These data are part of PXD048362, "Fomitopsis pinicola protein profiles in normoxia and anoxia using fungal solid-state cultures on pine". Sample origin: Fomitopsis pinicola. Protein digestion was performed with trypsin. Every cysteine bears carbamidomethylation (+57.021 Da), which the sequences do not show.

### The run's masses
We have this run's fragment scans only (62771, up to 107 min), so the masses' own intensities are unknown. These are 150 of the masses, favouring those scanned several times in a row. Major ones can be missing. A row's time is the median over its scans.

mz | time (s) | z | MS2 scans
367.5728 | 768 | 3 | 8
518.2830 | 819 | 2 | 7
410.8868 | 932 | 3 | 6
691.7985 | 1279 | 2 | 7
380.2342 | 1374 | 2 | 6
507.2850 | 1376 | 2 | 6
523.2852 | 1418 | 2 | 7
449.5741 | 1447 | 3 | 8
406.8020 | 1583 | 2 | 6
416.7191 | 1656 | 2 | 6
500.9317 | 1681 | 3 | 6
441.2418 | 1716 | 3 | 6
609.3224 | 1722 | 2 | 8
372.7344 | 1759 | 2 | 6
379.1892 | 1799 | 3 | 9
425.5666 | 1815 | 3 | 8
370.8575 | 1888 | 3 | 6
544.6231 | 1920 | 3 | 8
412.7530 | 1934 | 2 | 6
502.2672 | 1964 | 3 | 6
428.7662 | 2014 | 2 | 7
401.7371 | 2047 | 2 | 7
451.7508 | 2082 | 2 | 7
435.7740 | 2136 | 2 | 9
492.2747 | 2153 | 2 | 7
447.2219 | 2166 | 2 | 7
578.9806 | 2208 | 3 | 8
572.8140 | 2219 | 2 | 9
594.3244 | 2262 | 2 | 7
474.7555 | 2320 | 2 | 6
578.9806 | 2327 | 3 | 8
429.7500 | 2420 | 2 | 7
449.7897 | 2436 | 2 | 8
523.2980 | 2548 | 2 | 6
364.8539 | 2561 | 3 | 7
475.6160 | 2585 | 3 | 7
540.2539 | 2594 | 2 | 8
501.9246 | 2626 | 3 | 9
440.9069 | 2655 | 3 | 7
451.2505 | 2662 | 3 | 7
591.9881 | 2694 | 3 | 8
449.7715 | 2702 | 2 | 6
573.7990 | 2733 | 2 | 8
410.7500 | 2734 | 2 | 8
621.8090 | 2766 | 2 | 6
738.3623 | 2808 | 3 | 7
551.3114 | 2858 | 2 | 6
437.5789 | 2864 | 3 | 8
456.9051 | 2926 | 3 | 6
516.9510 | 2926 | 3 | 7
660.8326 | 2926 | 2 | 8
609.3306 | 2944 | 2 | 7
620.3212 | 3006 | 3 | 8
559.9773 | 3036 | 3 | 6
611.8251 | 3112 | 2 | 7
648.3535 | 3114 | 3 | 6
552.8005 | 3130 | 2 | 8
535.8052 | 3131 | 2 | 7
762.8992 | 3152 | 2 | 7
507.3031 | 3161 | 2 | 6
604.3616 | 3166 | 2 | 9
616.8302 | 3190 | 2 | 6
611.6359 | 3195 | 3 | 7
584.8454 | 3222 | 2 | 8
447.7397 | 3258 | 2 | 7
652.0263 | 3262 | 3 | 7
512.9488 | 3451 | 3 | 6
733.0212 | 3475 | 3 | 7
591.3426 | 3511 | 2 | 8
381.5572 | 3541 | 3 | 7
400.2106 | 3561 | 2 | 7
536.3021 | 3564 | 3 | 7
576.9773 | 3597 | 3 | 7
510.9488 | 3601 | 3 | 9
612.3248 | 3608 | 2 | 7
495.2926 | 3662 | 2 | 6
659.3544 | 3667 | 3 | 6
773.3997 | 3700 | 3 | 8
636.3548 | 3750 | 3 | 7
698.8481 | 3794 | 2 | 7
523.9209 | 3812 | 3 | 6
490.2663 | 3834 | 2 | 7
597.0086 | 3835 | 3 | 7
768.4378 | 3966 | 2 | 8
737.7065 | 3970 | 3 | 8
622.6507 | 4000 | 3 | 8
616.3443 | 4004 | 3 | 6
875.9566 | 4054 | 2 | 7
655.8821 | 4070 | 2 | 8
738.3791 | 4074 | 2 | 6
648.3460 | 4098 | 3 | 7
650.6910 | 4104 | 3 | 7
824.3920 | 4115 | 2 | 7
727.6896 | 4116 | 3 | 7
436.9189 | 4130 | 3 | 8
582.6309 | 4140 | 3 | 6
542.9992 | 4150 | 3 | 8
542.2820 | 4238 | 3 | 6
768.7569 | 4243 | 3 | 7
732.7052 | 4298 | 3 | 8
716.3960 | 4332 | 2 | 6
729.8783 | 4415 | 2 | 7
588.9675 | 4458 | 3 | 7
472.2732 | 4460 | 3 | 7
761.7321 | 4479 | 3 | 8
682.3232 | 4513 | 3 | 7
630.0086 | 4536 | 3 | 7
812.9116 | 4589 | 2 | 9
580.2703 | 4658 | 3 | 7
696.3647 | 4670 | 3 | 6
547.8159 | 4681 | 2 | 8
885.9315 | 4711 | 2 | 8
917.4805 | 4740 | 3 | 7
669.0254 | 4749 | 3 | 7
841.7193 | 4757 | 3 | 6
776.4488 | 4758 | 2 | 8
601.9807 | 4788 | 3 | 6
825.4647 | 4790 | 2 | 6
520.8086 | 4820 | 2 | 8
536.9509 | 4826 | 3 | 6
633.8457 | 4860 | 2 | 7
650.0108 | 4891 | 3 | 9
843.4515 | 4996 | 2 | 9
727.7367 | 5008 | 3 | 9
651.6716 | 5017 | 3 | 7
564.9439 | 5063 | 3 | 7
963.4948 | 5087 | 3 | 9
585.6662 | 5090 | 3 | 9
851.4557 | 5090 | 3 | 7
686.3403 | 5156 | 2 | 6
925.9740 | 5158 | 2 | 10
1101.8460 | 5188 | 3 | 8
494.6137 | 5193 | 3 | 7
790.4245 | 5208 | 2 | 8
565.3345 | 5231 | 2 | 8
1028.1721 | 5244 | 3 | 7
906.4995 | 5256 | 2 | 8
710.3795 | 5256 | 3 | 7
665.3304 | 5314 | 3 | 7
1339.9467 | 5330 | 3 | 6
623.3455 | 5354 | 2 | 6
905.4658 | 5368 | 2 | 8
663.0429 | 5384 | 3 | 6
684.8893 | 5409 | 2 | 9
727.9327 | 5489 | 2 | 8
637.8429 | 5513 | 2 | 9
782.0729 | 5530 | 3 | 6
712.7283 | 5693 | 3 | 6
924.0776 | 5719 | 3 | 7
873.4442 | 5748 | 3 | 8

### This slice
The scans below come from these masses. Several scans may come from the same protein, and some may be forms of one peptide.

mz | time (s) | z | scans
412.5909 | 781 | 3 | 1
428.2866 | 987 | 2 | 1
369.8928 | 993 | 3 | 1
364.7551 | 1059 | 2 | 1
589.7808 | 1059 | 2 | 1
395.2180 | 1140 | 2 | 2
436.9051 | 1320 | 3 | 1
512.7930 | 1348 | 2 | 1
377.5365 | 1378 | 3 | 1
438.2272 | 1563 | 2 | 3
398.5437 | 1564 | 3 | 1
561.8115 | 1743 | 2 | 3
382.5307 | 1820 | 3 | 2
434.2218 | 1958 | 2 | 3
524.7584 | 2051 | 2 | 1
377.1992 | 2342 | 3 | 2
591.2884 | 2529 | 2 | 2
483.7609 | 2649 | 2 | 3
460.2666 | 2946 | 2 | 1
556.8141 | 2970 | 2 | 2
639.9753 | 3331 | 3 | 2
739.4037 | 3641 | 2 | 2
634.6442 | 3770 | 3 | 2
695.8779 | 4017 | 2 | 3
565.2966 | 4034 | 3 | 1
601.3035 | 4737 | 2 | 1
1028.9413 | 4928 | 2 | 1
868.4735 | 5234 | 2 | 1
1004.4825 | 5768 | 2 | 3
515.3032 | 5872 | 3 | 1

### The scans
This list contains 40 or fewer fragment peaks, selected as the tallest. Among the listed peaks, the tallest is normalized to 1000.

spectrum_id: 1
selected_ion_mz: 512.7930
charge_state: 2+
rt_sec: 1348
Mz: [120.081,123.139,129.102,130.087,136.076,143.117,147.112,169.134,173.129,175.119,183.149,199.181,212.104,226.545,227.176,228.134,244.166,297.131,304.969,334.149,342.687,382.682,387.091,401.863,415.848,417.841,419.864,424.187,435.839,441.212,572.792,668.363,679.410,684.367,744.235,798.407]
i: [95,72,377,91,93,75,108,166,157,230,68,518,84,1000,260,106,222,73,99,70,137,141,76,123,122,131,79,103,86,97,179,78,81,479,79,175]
Annotated peaks: 129.102: y1-H2O; 130.087: y1-NH3; 147.112: y1; 199.181: a2; 227.176: b2; 244.166: y2; 342.687: y7^2+; 441.212: int PSAAN; 684.367: y7; 798.407: y8
Hits: {"LLNPSAANPK": "fairly confident"}

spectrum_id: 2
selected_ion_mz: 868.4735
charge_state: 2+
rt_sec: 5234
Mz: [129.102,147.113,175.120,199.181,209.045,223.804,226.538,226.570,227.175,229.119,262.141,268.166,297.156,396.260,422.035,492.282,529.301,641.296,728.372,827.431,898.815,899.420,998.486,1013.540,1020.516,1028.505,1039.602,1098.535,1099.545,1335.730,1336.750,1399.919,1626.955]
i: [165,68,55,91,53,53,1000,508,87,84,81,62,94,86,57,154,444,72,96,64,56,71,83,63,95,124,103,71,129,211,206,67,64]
Annotated peaks: 175.120: y1; 229.119: b2; 728.372: y6; 827.431: y7; 1039.602: y9; 1335.730: y12
Hits: {"LDATPAQVLVAYGVYR": "fairly confident"}

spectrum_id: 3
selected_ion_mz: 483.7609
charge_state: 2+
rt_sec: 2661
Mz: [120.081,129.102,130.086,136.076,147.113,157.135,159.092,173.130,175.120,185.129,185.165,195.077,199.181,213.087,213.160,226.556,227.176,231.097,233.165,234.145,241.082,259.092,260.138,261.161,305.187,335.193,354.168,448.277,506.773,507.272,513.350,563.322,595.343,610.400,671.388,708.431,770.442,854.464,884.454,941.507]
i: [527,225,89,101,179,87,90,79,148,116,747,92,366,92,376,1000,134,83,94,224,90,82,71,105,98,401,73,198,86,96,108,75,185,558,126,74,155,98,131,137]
Annotated peaks: 120.081: imm F; 129.102: y1-H2O; 130.086: y1-NH3; 147.113: y1; 231.097: a2; 234.145: y2; 241.082: b2-H2O; 259.092: b2; 335.193: y3; 354.168: b3-H2O; 448.277: y4; 595.343: y5; 708.431: y6
Hits: {"EELFITSK": "confident"}

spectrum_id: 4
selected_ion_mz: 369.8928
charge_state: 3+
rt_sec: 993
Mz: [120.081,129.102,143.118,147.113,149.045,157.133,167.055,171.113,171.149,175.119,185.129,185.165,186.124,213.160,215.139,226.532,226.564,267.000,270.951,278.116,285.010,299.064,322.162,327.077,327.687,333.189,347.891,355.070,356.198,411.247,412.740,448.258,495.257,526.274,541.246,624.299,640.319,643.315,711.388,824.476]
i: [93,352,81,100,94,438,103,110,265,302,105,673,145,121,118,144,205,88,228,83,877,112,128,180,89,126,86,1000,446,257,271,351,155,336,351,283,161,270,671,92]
Annotated peaks: 175.119: y1; 185.165: a2; 213.160: b2; 327.687: y5^2+; 356.198: y6^2+; 411.247: y3; 412.740: y7^2+; 448.258: y8^2+; 526.274: y4; 711.388: y6; 824.476: y7
Hits: {"LVALGKDHVR": "confident"}

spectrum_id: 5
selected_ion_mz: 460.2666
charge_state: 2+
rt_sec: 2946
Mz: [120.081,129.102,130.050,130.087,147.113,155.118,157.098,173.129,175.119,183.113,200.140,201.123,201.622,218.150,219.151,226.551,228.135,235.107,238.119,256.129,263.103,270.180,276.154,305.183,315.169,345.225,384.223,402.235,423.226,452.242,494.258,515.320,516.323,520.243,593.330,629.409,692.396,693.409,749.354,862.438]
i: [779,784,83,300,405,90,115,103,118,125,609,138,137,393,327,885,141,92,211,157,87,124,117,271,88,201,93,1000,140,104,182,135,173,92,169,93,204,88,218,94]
Annotated peaks: 120.081: imm F; 129.102: y1-H2O; 130.087: y1-NH3; 147.113: y1; 200.140: a2; 228.135: b2; 270.180: int VVA; 276.154: y2; 423.226: y3; 494.258: y4; 593.330: y5; 692.396: y6
Hits: {"NLVVAFEK": "confident"}

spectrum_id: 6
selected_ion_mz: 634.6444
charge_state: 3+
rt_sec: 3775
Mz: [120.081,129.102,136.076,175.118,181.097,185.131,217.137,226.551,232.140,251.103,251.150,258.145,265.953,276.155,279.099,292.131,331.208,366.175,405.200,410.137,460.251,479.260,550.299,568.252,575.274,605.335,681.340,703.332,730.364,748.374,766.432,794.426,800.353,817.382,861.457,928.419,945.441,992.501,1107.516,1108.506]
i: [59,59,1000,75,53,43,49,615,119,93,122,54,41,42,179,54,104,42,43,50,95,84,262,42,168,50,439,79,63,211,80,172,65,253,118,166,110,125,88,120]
Annotated peaks: 136.076: imm Y; 175.118: y1; 232.140: y2; 251.150: b2; 292.131: int YQ; 331.208: y3; 366.175: b3; 460.251: y4; 479.260: b4; 550.299: b5; 575.274: y5; 681.340: b6; 703.332: y6; 766.432: a7; 794.426: b7; 800.353: y7-NH3; 817.382: y7; 928.419: y8-NH3; 945.441: y8; 1108.506: y9
Hits: {"HLDLAMIYQNQDEVGR": "confident"}

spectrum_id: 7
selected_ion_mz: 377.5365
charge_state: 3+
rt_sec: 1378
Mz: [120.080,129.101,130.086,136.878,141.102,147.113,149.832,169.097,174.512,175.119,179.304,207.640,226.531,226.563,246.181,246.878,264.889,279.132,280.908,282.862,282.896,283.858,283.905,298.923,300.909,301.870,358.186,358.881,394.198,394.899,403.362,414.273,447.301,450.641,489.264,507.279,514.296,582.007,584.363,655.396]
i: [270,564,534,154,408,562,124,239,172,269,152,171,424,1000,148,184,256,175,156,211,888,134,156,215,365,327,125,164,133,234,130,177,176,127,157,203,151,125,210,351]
Annotated peaks: no ion series assigned
Hits: unknown

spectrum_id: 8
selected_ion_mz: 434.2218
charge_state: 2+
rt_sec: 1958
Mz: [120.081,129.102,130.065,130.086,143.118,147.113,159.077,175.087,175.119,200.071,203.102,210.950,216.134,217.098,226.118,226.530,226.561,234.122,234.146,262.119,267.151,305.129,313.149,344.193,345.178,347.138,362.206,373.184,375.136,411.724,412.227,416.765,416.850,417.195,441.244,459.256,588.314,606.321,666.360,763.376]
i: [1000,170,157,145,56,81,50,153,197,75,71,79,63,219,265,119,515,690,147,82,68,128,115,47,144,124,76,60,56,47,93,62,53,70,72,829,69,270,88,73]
Annotated peaks: 120.081: imm F; 129.102: y1-H2O; 130.086: y1-NH3; 147.113: y1; 216.134: y2-H2O; 226.118: int PQ; 234.122: a2; 234.146: y2; 262.119: b2; 313.149: int PQS; 344.193: y3-H2O; 345.178: y3-NH3; 362.206: y3; 441.244: y4-H2O; 459.256: y4; 588.314: y5-H2O; 606.321: y5
Hits: {"NFFPQSK": "confident"}

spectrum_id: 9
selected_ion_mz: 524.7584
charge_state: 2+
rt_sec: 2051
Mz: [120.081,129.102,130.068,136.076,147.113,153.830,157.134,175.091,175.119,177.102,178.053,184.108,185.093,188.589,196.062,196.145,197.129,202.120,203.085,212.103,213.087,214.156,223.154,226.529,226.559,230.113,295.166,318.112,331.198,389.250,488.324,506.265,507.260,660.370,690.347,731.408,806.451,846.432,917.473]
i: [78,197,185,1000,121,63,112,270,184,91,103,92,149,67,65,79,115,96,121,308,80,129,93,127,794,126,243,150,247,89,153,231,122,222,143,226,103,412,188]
Annotated peaks: 175.091: a2; 175.119: y1; 203.085: b2; 318.112: b3; 389.250: y3; 488.324: y4; 660.370: y6; 731.408: y7; 846.432: y8; 917.473: y9
Hits: {"MADAGDVLTR": "confident"}

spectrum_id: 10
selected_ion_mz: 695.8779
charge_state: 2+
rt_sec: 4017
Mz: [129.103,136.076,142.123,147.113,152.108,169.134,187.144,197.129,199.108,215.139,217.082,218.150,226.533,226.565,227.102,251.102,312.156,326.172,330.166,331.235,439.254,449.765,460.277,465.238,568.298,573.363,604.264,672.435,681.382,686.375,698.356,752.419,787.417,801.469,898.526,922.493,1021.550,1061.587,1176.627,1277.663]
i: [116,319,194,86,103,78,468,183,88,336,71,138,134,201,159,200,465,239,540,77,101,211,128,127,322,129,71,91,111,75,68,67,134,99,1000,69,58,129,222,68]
Annotated peaks: 129.103: y1-H2O; 136.076: imm Y; 147.113: y1; 187.144: a2; 197.129: b2-H2O; 199.108: int PE-CO; 215.139: b2; 217.082: int TD; 218.150: y2; 227.102: int PE; 312.156: b3-H2O; 326.172: int PEV; 330.166: b3; 331.235: y3; 439.254: int PEVI; 449.765: y8^2+; 460.277: y4; 568.298: int PEVIE; 573.363: y5; 672.435: y6; 681.382: int PEVIEI; 801.469: y7; 898.526: y8; 1061.587: y9; 1176.627: y10; 1277.663: y11
Hits: {"LTDYPEVIEIAK": "confident"}

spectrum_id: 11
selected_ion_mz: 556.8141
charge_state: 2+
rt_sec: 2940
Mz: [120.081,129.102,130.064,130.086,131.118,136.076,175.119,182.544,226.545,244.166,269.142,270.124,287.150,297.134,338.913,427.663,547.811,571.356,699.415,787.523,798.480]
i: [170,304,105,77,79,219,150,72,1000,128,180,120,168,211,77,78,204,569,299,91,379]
Annotated peaks: 175.119: y1; 287.150: a2; 297.134: b2-H2O; 547.811: parent-H2O^2+; 571.356: y5; 699.415: y6; 798.480: y7
Hits: {"QWVQPLVSR": "confident"}

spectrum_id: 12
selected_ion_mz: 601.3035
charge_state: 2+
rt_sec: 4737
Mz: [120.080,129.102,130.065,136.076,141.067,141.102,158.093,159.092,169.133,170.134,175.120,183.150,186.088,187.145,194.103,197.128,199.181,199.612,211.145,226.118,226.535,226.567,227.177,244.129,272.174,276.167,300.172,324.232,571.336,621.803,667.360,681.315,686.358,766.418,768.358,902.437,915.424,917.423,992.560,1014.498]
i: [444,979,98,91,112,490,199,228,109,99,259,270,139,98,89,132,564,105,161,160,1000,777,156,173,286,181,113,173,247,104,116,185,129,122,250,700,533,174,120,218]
Annotated peaks: 158.093: y1-NH3; 159.092: imm W; 175.120: y1; 272.174: y2; 300.172: b2; 571.336: y4; 686.358: y5; 902.437: y7
Hits: {"LWSEDWLPR": "fairly confident"}

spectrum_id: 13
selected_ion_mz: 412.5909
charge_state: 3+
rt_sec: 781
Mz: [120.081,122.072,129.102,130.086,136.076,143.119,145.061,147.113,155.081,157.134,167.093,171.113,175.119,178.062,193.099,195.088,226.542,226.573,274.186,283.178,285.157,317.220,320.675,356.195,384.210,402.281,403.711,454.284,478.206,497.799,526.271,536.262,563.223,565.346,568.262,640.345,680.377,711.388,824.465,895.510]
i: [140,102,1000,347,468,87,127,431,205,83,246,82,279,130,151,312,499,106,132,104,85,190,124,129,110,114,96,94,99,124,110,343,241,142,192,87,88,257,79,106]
Compared with scan 4, this peptide measures about 128.09 Da heavier. The peaks in common include that scan's y1, y4, y6, y6^2+ and y7.
Annotated peaks: 175.119: y1; 274.186: y2; 356.195: y6^2+; 497.799: y9^2+; 526.271: y4; 711.388: y6; 824.465: y7; 895.510: y8
Hits: {"KLVALGKDHVR": "confident"}

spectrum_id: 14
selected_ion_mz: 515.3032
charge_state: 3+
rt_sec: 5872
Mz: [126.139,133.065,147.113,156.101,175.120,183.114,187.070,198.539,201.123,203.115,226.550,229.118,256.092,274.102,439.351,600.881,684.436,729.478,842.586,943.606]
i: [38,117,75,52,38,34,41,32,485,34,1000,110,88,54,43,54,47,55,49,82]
Annotated peaks: 147.113: y1; 201.123: a2; 229.118: b2; 256.092: int DAS-H2O; 274.102: int DAS; 600.881: y11^2+; 729.478: y6; 842.586: y7; 943.606: y8
Hits: {"DLDASVTLLKDILK": "fairly confident"}

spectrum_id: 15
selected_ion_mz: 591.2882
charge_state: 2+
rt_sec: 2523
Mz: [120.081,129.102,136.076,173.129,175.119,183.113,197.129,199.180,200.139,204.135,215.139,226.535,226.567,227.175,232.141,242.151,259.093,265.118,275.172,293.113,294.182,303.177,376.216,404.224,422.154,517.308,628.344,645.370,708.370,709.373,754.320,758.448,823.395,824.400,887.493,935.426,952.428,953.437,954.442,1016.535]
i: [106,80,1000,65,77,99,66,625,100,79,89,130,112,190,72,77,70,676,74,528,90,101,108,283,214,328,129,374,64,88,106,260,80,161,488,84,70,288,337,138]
Annotated peaks: 120.081: imm F; 129.102: y1-H2O; 200.139: a2; 294.182: y2; 754.320: y6; 954.442: y8
Hits: {"QVSLSEEDFK": "fairly confident"}
Likely co-fragmented peptide: YEELQITAGR, 2+, precursor 590.30. Ions: 175.119: y1; 232.141: y2; 293.113: b2; 303.177: y3; 404.224: y4; 422.154: b3; 517.308: y5; 645.370: y6; 758.448: y7; 887.493: y8; 1016.535: y9

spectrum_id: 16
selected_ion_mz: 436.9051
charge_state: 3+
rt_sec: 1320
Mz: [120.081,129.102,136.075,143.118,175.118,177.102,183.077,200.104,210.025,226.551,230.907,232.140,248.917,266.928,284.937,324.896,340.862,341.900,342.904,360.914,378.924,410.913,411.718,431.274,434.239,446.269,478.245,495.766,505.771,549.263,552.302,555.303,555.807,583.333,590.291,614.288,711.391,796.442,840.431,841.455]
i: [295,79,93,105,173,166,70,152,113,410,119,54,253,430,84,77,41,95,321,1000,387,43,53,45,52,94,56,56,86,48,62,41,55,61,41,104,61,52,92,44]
Annotated peaks: 175.118: y1; 183.077: b2-NH3; 200.104: b2; 232.140: y2; 411.718: y7-H2O^2+; 446.269: y4; 505.771: y9^2+; 555.303: y10^2+; 555.807: y10^2+ 13C; 583.333: y5; 711.391: y6; 840.431: y7
Hits: {"AQVGIEQHTIGR": "confident"}

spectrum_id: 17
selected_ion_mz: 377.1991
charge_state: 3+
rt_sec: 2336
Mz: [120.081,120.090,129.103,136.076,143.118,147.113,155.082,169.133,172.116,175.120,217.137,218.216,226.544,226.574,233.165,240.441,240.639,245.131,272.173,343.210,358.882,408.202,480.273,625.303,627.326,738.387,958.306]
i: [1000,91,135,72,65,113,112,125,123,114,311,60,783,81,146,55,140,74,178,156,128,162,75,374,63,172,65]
Annotated peaks: 120.081: imm F; 175.120: y1; 233.165: a2; 272.173: y2; 625.303: y5; 738.387: y6
Hits: {"FLMLSEHPR": "confident"}

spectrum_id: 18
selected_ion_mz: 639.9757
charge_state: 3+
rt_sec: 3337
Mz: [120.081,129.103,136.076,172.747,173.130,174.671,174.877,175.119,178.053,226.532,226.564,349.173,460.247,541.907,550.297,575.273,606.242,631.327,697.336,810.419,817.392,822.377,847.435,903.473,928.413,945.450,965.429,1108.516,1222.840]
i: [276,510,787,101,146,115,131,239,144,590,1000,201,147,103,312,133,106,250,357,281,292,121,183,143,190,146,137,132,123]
Relative to scan 6, this peptide measures about 15.99 Da heavier. The peaks in common include that scan's b5, y1, y4, y5, y7, y8 and y9. Moved by the same mass: that scan's b6 to 697.336, b7 to 810.419.
Annotated peaks: 136.076: imm Y; 175.119: y1; 349.173: b6^2+; 460.247: y4; 550.297: b5; 575.273: y5; 697.336: b6; 810.419: b7; 817.392: y7; 928.413: y8-NH3; 945.450: y8; 1108.516: y9
Hits: {"HLDLAM(+15.99)IYQNQDEVGR": "confident"}

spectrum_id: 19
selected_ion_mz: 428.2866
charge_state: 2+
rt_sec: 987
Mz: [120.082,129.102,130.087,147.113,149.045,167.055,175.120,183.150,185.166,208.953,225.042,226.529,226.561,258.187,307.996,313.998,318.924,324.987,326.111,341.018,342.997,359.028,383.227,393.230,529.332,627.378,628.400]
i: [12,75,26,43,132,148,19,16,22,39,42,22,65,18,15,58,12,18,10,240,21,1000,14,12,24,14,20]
Annotated peaks: 129.102: y1-H2O; 130.087: y1-NH3; 147.113: y1; 529.332: y5; 628.400: y6
Hits: {"KVVPSVVK": "fairly confident"}

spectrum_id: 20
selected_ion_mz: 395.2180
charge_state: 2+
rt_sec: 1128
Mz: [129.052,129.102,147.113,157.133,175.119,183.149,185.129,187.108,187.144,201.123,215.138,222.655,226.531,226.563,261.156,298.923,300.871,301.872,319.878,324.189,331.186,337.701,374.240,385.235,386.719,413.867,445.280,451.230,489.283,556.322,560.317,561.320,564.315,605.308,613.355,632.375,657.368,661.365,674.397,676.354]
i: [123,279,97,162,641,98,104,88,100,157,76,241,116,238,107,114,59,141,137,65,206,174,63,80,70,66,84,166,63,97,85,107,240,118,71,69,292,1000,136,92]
Annotated peaks: 129.102: y1-H2O; 147.113: y1; 157.133: a2; 185.129: b2; 187.108: y2-NH3; 261.156: y3; 374.240: y4; 445.280: y5; 605.308: y6
Hits: {"LACALGGK": "fairly confident"}

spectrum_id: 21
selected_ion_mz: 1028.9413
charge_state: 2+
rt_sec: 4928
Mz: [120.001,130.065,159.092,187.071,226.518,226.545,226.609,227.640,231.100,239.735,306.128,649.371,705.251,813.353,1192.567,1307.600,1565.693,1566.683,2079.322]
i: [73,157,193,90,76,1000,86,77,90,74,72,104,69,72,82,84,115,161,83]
Annotated peaks: 159.092: imm W; 187.071: y2-H2O; 306.128: y3; 649.371: b6; 1192.567: b12; 1307.600: b13; 1565.693: b15
Hits: {"DLGLHLGQGDADDEEWTEG": "fairly confident"}

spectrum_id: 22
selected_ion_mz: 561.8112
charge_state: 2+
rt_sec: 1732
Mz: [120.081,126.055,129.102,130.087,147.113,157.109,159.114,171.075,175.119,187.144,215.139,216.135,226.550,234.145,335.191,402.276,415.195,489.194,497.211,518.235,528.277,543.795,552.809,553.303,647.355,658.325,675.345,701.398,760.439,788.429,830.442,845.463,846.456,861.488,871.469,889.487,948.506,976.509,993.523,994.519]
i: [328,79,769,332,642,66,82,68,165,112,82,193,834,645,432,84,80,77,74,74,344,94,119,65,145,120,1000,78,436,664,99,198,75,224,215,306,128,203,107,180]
Relative to scan 3, this peptide measures about 156.10 Da heavier. Shared peaks include that scan's y1, y2 and y3. Shifted by that mass: that scan's b2 to 415.195 (b3 here).
Annotated peaks: 120.081: imm F; 129.102: y1-H2O; 130.087: y1-NH3; 147.113: y1; 187.144: int IT-CO; 215.139: int IT; 216.135: y2-H2O; 234.145: y2; 335.191: y3; 415.195: b3; 528.277: b4; 552.809: parent-H2O^2+; 553.303: parent-NH3^2+; 647.355: a5; 658.325: b5-NH3; 675.345: b5; 760.439: a6; 788.429: b6; 861.488: a7; 871.469: b7-H2O; 889.487: b7; 948.506: y8-H2O; 976.509: b8
Hits: {"REELFITSK": "confident"}

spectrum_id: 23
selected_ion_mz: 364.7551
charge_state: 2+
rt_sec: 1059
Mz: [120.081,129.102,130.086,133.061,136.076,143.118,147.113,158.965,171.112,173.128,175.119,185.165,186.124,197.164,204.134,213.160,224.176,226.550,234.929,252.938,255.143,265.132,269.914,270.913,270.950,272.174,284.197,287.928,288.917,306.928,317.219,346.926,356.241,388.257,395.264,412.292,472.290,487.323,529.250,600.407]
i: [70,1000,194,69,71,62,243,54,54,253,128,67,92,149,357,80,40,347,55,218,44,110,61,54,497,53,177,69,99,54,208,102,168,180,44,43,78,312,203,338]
Relative to scan 13, the neutral mass is about 507.26 Da lighter. Shifted by that mass: scan 13's y6 to 204.134 (y2 here), y7 to 317.219 (y3 here), y8 to 388.257 (y4 here).
Annotated peaks: 129.102: y1-H2O; 130.086: y1-NH3; 147.113: y1; 186.124: y2-H2O; 204.134: y2; 224.176: b2-H2O; 284.197: int LVA; 317.219: y3; 356.241: parent-NH3^2+; 388.257: y4; 395.264: b4-NH3; 412.292: b4; 487.323: y5; 600.407: y6
Hits: {"KLVALGK": "confident"}

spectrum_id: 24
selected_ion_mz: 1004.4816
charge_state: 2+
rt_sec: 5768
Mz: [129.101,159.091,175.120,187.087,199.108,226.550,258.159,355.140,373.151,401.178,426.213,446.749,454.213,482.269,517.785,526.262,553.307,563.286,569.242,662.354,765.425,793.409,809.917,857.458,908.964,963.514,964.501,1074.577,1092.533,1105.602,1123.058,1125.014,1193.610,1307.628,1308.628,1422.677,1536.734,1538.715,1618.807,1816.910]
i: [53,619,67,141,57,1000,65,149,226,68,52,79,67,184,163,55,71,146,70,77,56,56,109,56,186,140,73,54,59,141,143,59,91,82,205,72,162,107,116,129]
Annotated peaks: 129.101: y1-H2O; 159.091: imm W; 355.140: b3-H2O; 373.151: b3; 454.213: b4-H2O; 482.269: y8^2+; 563.286: y4; 569.242: b5-H2O; 662.354: y5; 963.514: y8; 1193.610: y10; 1308.628: y11; 1536.734: y13; 1618.807: y14-NH3
Hits: {"EGWVDLDTETSLVETWK": "fairly confident"}

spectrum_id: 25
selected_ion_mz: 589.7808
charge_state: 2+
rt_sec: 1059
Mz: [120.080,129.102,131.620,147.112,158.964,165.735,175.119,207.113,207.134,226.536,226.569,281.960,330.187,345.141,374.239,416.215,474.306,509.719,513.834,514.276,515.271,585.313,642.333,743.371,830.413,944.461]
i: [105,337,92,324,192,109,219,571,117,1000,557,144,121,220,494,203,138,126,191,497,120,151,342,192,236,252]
Annotated peaks: 120.080: imm F; 175.119: y1; 207.113: a2; 514.276: y6; 585.313: y7; 642.333: y8; 743.371: y9; 830.413: y10; 944.461: y11
Hits: {"SFNSTGAPGAGGR": "confident"}

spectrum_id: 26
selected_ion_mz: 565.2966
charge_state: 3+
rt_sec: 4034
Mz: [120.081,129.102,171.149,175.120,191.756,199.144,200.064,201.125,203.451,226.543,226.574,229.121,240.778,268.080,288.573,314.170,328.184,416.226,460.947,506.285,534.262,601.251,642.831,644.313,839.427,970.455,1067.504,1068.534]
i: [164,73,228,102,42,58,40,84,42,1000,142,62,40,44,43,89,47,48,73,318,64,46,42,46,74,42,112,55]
Annotated peaks: 120.081: imm F; 171.149: a2; 175.120: y1; 199.144: b2; 314.170: b3; 506.285: y4; 534.262: y9^2+; 839.427: y7; 970.455: y8; 1067.504: y9
Hits: {"VVDLVTPMFADPHPR": "confident"}

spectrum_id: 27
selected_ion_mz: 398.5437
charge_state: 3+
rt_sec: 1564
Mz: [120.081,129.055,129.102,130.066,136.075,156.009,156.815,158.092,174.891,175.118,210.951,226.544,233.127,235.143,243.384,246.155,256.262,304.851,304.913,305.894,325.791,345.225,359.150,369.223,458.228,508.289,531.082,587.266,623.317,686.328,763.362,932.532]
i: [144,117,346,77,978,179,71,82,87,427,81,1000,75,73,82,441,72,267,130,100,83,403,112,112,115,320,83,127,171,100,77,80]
Annotated peaks: 136.075: imm Y; 158.092: y1-NH3; 175.118: y1; 246.155: y2; 345.225: y3; 458.228: b4; 508.289: y4; 623.317: y5; 686.328: b6
Hits: {"VKDDLDYVAR": "confident"}

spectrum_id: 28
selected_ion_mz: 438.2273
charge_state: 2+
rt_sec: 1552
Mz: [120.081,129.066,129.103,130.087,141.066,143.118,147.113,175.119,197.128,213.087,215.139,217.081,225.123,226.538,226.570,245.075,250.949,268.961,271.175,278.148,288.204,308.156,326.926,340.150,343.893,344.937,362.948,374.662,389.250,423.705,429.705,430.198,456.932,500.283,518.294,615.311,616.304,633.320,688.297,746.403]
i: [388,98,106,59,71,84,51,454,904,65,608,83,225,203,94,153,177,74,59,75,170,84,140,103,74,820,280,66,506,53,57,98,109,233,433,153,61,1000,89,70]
Annotated peaks: 175.119: y1; 215.139: a2; 217.081: int DE-CO; 225.123: b2-H2O; 245.075: int DE; 271.175: y2-NH3; 288.204: y2; 308.156: y5-H2O^2+; 340.150: b3-H2O; 389.250: y3; 500.283: y4-H2O; 518.294: y4; 615.311: y5-H2O; 633.320: y5; 746.403: y6
Hits: {"ELDETLR": "confident"}

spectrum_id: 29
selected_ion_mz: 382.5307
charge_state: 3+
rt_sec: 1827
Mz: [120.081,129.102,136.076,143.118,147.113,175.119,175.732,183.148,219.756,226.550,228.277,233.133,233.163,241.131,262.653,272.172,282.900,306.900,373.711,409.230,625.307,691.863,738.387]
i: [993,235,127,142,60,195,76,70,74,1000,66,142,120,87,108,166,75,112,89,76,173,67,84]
Relative to scan 17, this peptide measures about 15.99 Da heavier. Shared peaks include scan 17's y1, y2, y5 and y6.
Annotated peaks: 120.081: imm F; 175.119: y1; 233.163: a2; 272.172: y2; 409.230: y3; 625.307: y5; 738.387: y6
Hits: {"FLM(+15.99)LSEHPR": "confident"}

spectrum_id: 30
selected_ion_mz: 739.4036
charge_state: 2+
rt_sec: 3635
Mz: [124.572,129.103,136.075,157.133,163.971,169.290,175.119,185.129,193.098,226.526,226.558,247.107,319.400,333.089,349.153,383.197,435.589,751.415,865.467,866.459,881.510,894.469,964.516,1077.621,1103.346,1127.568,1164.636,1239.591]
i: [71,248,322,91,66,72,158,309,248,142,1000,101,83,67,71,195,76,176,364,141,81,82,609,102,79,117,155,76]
Annotated peaks: 136.075: imm Y; 157.133: a2; 175.119: y1; 185.129: b2; 383.197: b4-H2O; 751.415: y6; 865.467: y7; 964.516: y8; 1077.621: y9; 1164.636: y10
Hits: {"LAESIVNSVQYVR": "confident"}

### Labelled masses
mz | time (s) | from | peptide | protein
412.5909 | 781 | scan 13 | KLVALGKDHVR | NADP-dependent oxidoreductase domain-containing protein (S8FMI1)
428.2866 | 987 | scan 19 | KVVPSVVK | NADP-dependent oxidoreductase domain-containing protein (S8FMI1)
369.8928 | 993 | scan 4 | LVALGKDHVR | NADP-dependent oxidoreductase domain-containing protein (S8FMI1)
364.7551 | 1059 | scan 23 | KLVALGK | NADP-dependent oxidoreductase domain-containing protein (S8FMI1)
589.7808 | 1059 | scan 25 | SFNSTGAPGAGGR | Actin cytoskeleton-regulatory complex protein PAN1 (S8E0R5)
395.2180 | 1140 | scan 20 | LACALGGK | TOG domain-containing protein (S8FB72)
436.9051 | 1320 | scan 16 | AQVGIEQHTIGR | Protein kinase domain-containing protein (S8FBU3)
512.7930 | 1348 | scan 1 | LLNPSAANPK | TOG domain-containing protein (S8FB72)
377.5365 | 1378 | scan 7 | no label | -
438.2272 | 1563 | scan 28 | ELDETLR | NADP-dependent oxidoreductase domain-containing protein (S8FMI1)
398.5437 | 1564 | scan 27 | VKDDLDYVAR | Actin cytoskeleton-regulatory complex protein PAN1 (S8E0R5)
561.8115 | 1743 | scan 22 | REELFITSK | NADP-dependent oxidoreductase domain-containing protein (S8FMI1)
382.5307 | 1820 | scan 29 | FLM(+15.99)LSEHPR | Importin N-terminal domain-containing protein (S8E6X2)
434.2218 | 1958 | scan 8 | NFFPQSK | NADP-dependent oxidoreductase domain-containing protein (S8FMI1)
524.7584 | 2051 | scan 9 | MADAGDVLTR | TOG domain-containing protein (S8FB72)
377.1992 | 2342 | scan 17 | FLMLSEHPR | Importin N-terminal domain-containing protein (S8E6X2)
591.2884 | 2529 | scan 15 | QVSLSEEDFK | NADP-dependent oxidoreductase domain-containing protein (S8FMI1)
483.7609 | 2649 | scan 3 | EELFITSK | NADP-dependent oxidoreductase domain-containing protein (S8FMI1)
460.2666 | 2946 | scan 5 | NLVVAFEK | Importin N-terminal domain-containing protein (S8E6X2)
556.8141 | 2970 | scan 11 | QWVQPLVSR | Importin N-terminal domain-containing protein (S8E6X2)
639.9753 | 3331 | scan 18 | HLDLAM(+15.99)IYQNQDEVGR | NADP-dependent oxidoreductase domain-containing protein (S8FMI1)
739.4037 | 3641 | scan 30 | LAESIVNSVQYVR | Protein kinase domain-containing protein (S8FBU3)
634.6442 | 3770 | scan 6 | HLDLAMIYQNQDEVGR | NADP-dependent oxidoreductase domain-containing protein (S8FMI1)
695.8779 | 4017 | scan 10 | LTDYPEVIEIAK | NADP-dependent oxidoreductase domain-containing protein (S8FMI1)
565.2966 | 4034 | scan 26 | VVDLVTPMFADPHPR | TOG domain-containing protein (S8FB72)
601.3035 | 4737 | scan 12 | LWSEDWLPR | Importin N-terminal domain-containing protein (S8E6X2)
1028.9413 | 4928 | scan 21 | DLGLHLGQGDADDEEWTEG | TOG domain-containing protein (S8FB72)
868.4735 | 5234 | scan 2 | LDATPAQVLVAYGVYR | NADP-dependent oxidoreductase domain-containing protein (S8FMI1)
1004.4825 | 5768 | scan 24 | EGWVDLDTETSLVETWK | NADP-dependent oxidoreductase domain-containing protein (S8FMI1)
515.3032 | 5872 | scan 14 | DLDASVTLLKDILK | Actin cytoskeleton-regulatory complex protein PAN1 (S8E0R5)

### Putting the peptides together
- Scans 1, 9, 20, 21 and 26: 5 peptides of TOG domain-containing protein (FOMPIDRAFT_1025633, S8FB72, Fomitopsis schrenkii). These scans cover residues 145-154, 393-400, 447-461, 538-547 and 901-919 of its 919 residues.
- Scans 2, 3, 4, 6, 8, 10, 13, 15, 18, 19, 22, 23, 24 and 28: 13 peptides of NADP-dependent oxidoreductase domain-containing protein (FOMPIDRAFT_1022863, S8FMI1, Fomitopsis schrenkii). These scans cover residues 44-59, 63-79, 93-99, 126-149, 227-238, 240-255 and 275-295 of its 326 residues.
- Scans 5, 11, 12, 17 and 29: 4 peptides of Importin N-terminal domain-containing protein (FOMPIDRAFT_1023791, S8E6X2, Fomitopsis schrenkii). These scans cover residues 179-187, 423-431, 546-553 and 774-782 of its 918 residues.
- Scans 14, 25 and 27: 3 peptides of Actin cytoskeleton-regulatory complex protein PAN1 (FOMPIDRAFT_1031532, S8E0R5, Fomitopsis schrenkii). These scans cover residues 311-324, 346-358 and 446-455 of its 1956 residues.
- Scans 16 and 30: 2 peptides of Protein kinase domain-containing protein (FOMPIDRAFT_1164267, S8FBU3, Fomitopsis schrenkii). These scans cover residues 818-830 and 1016-1027 of its 1418 residues.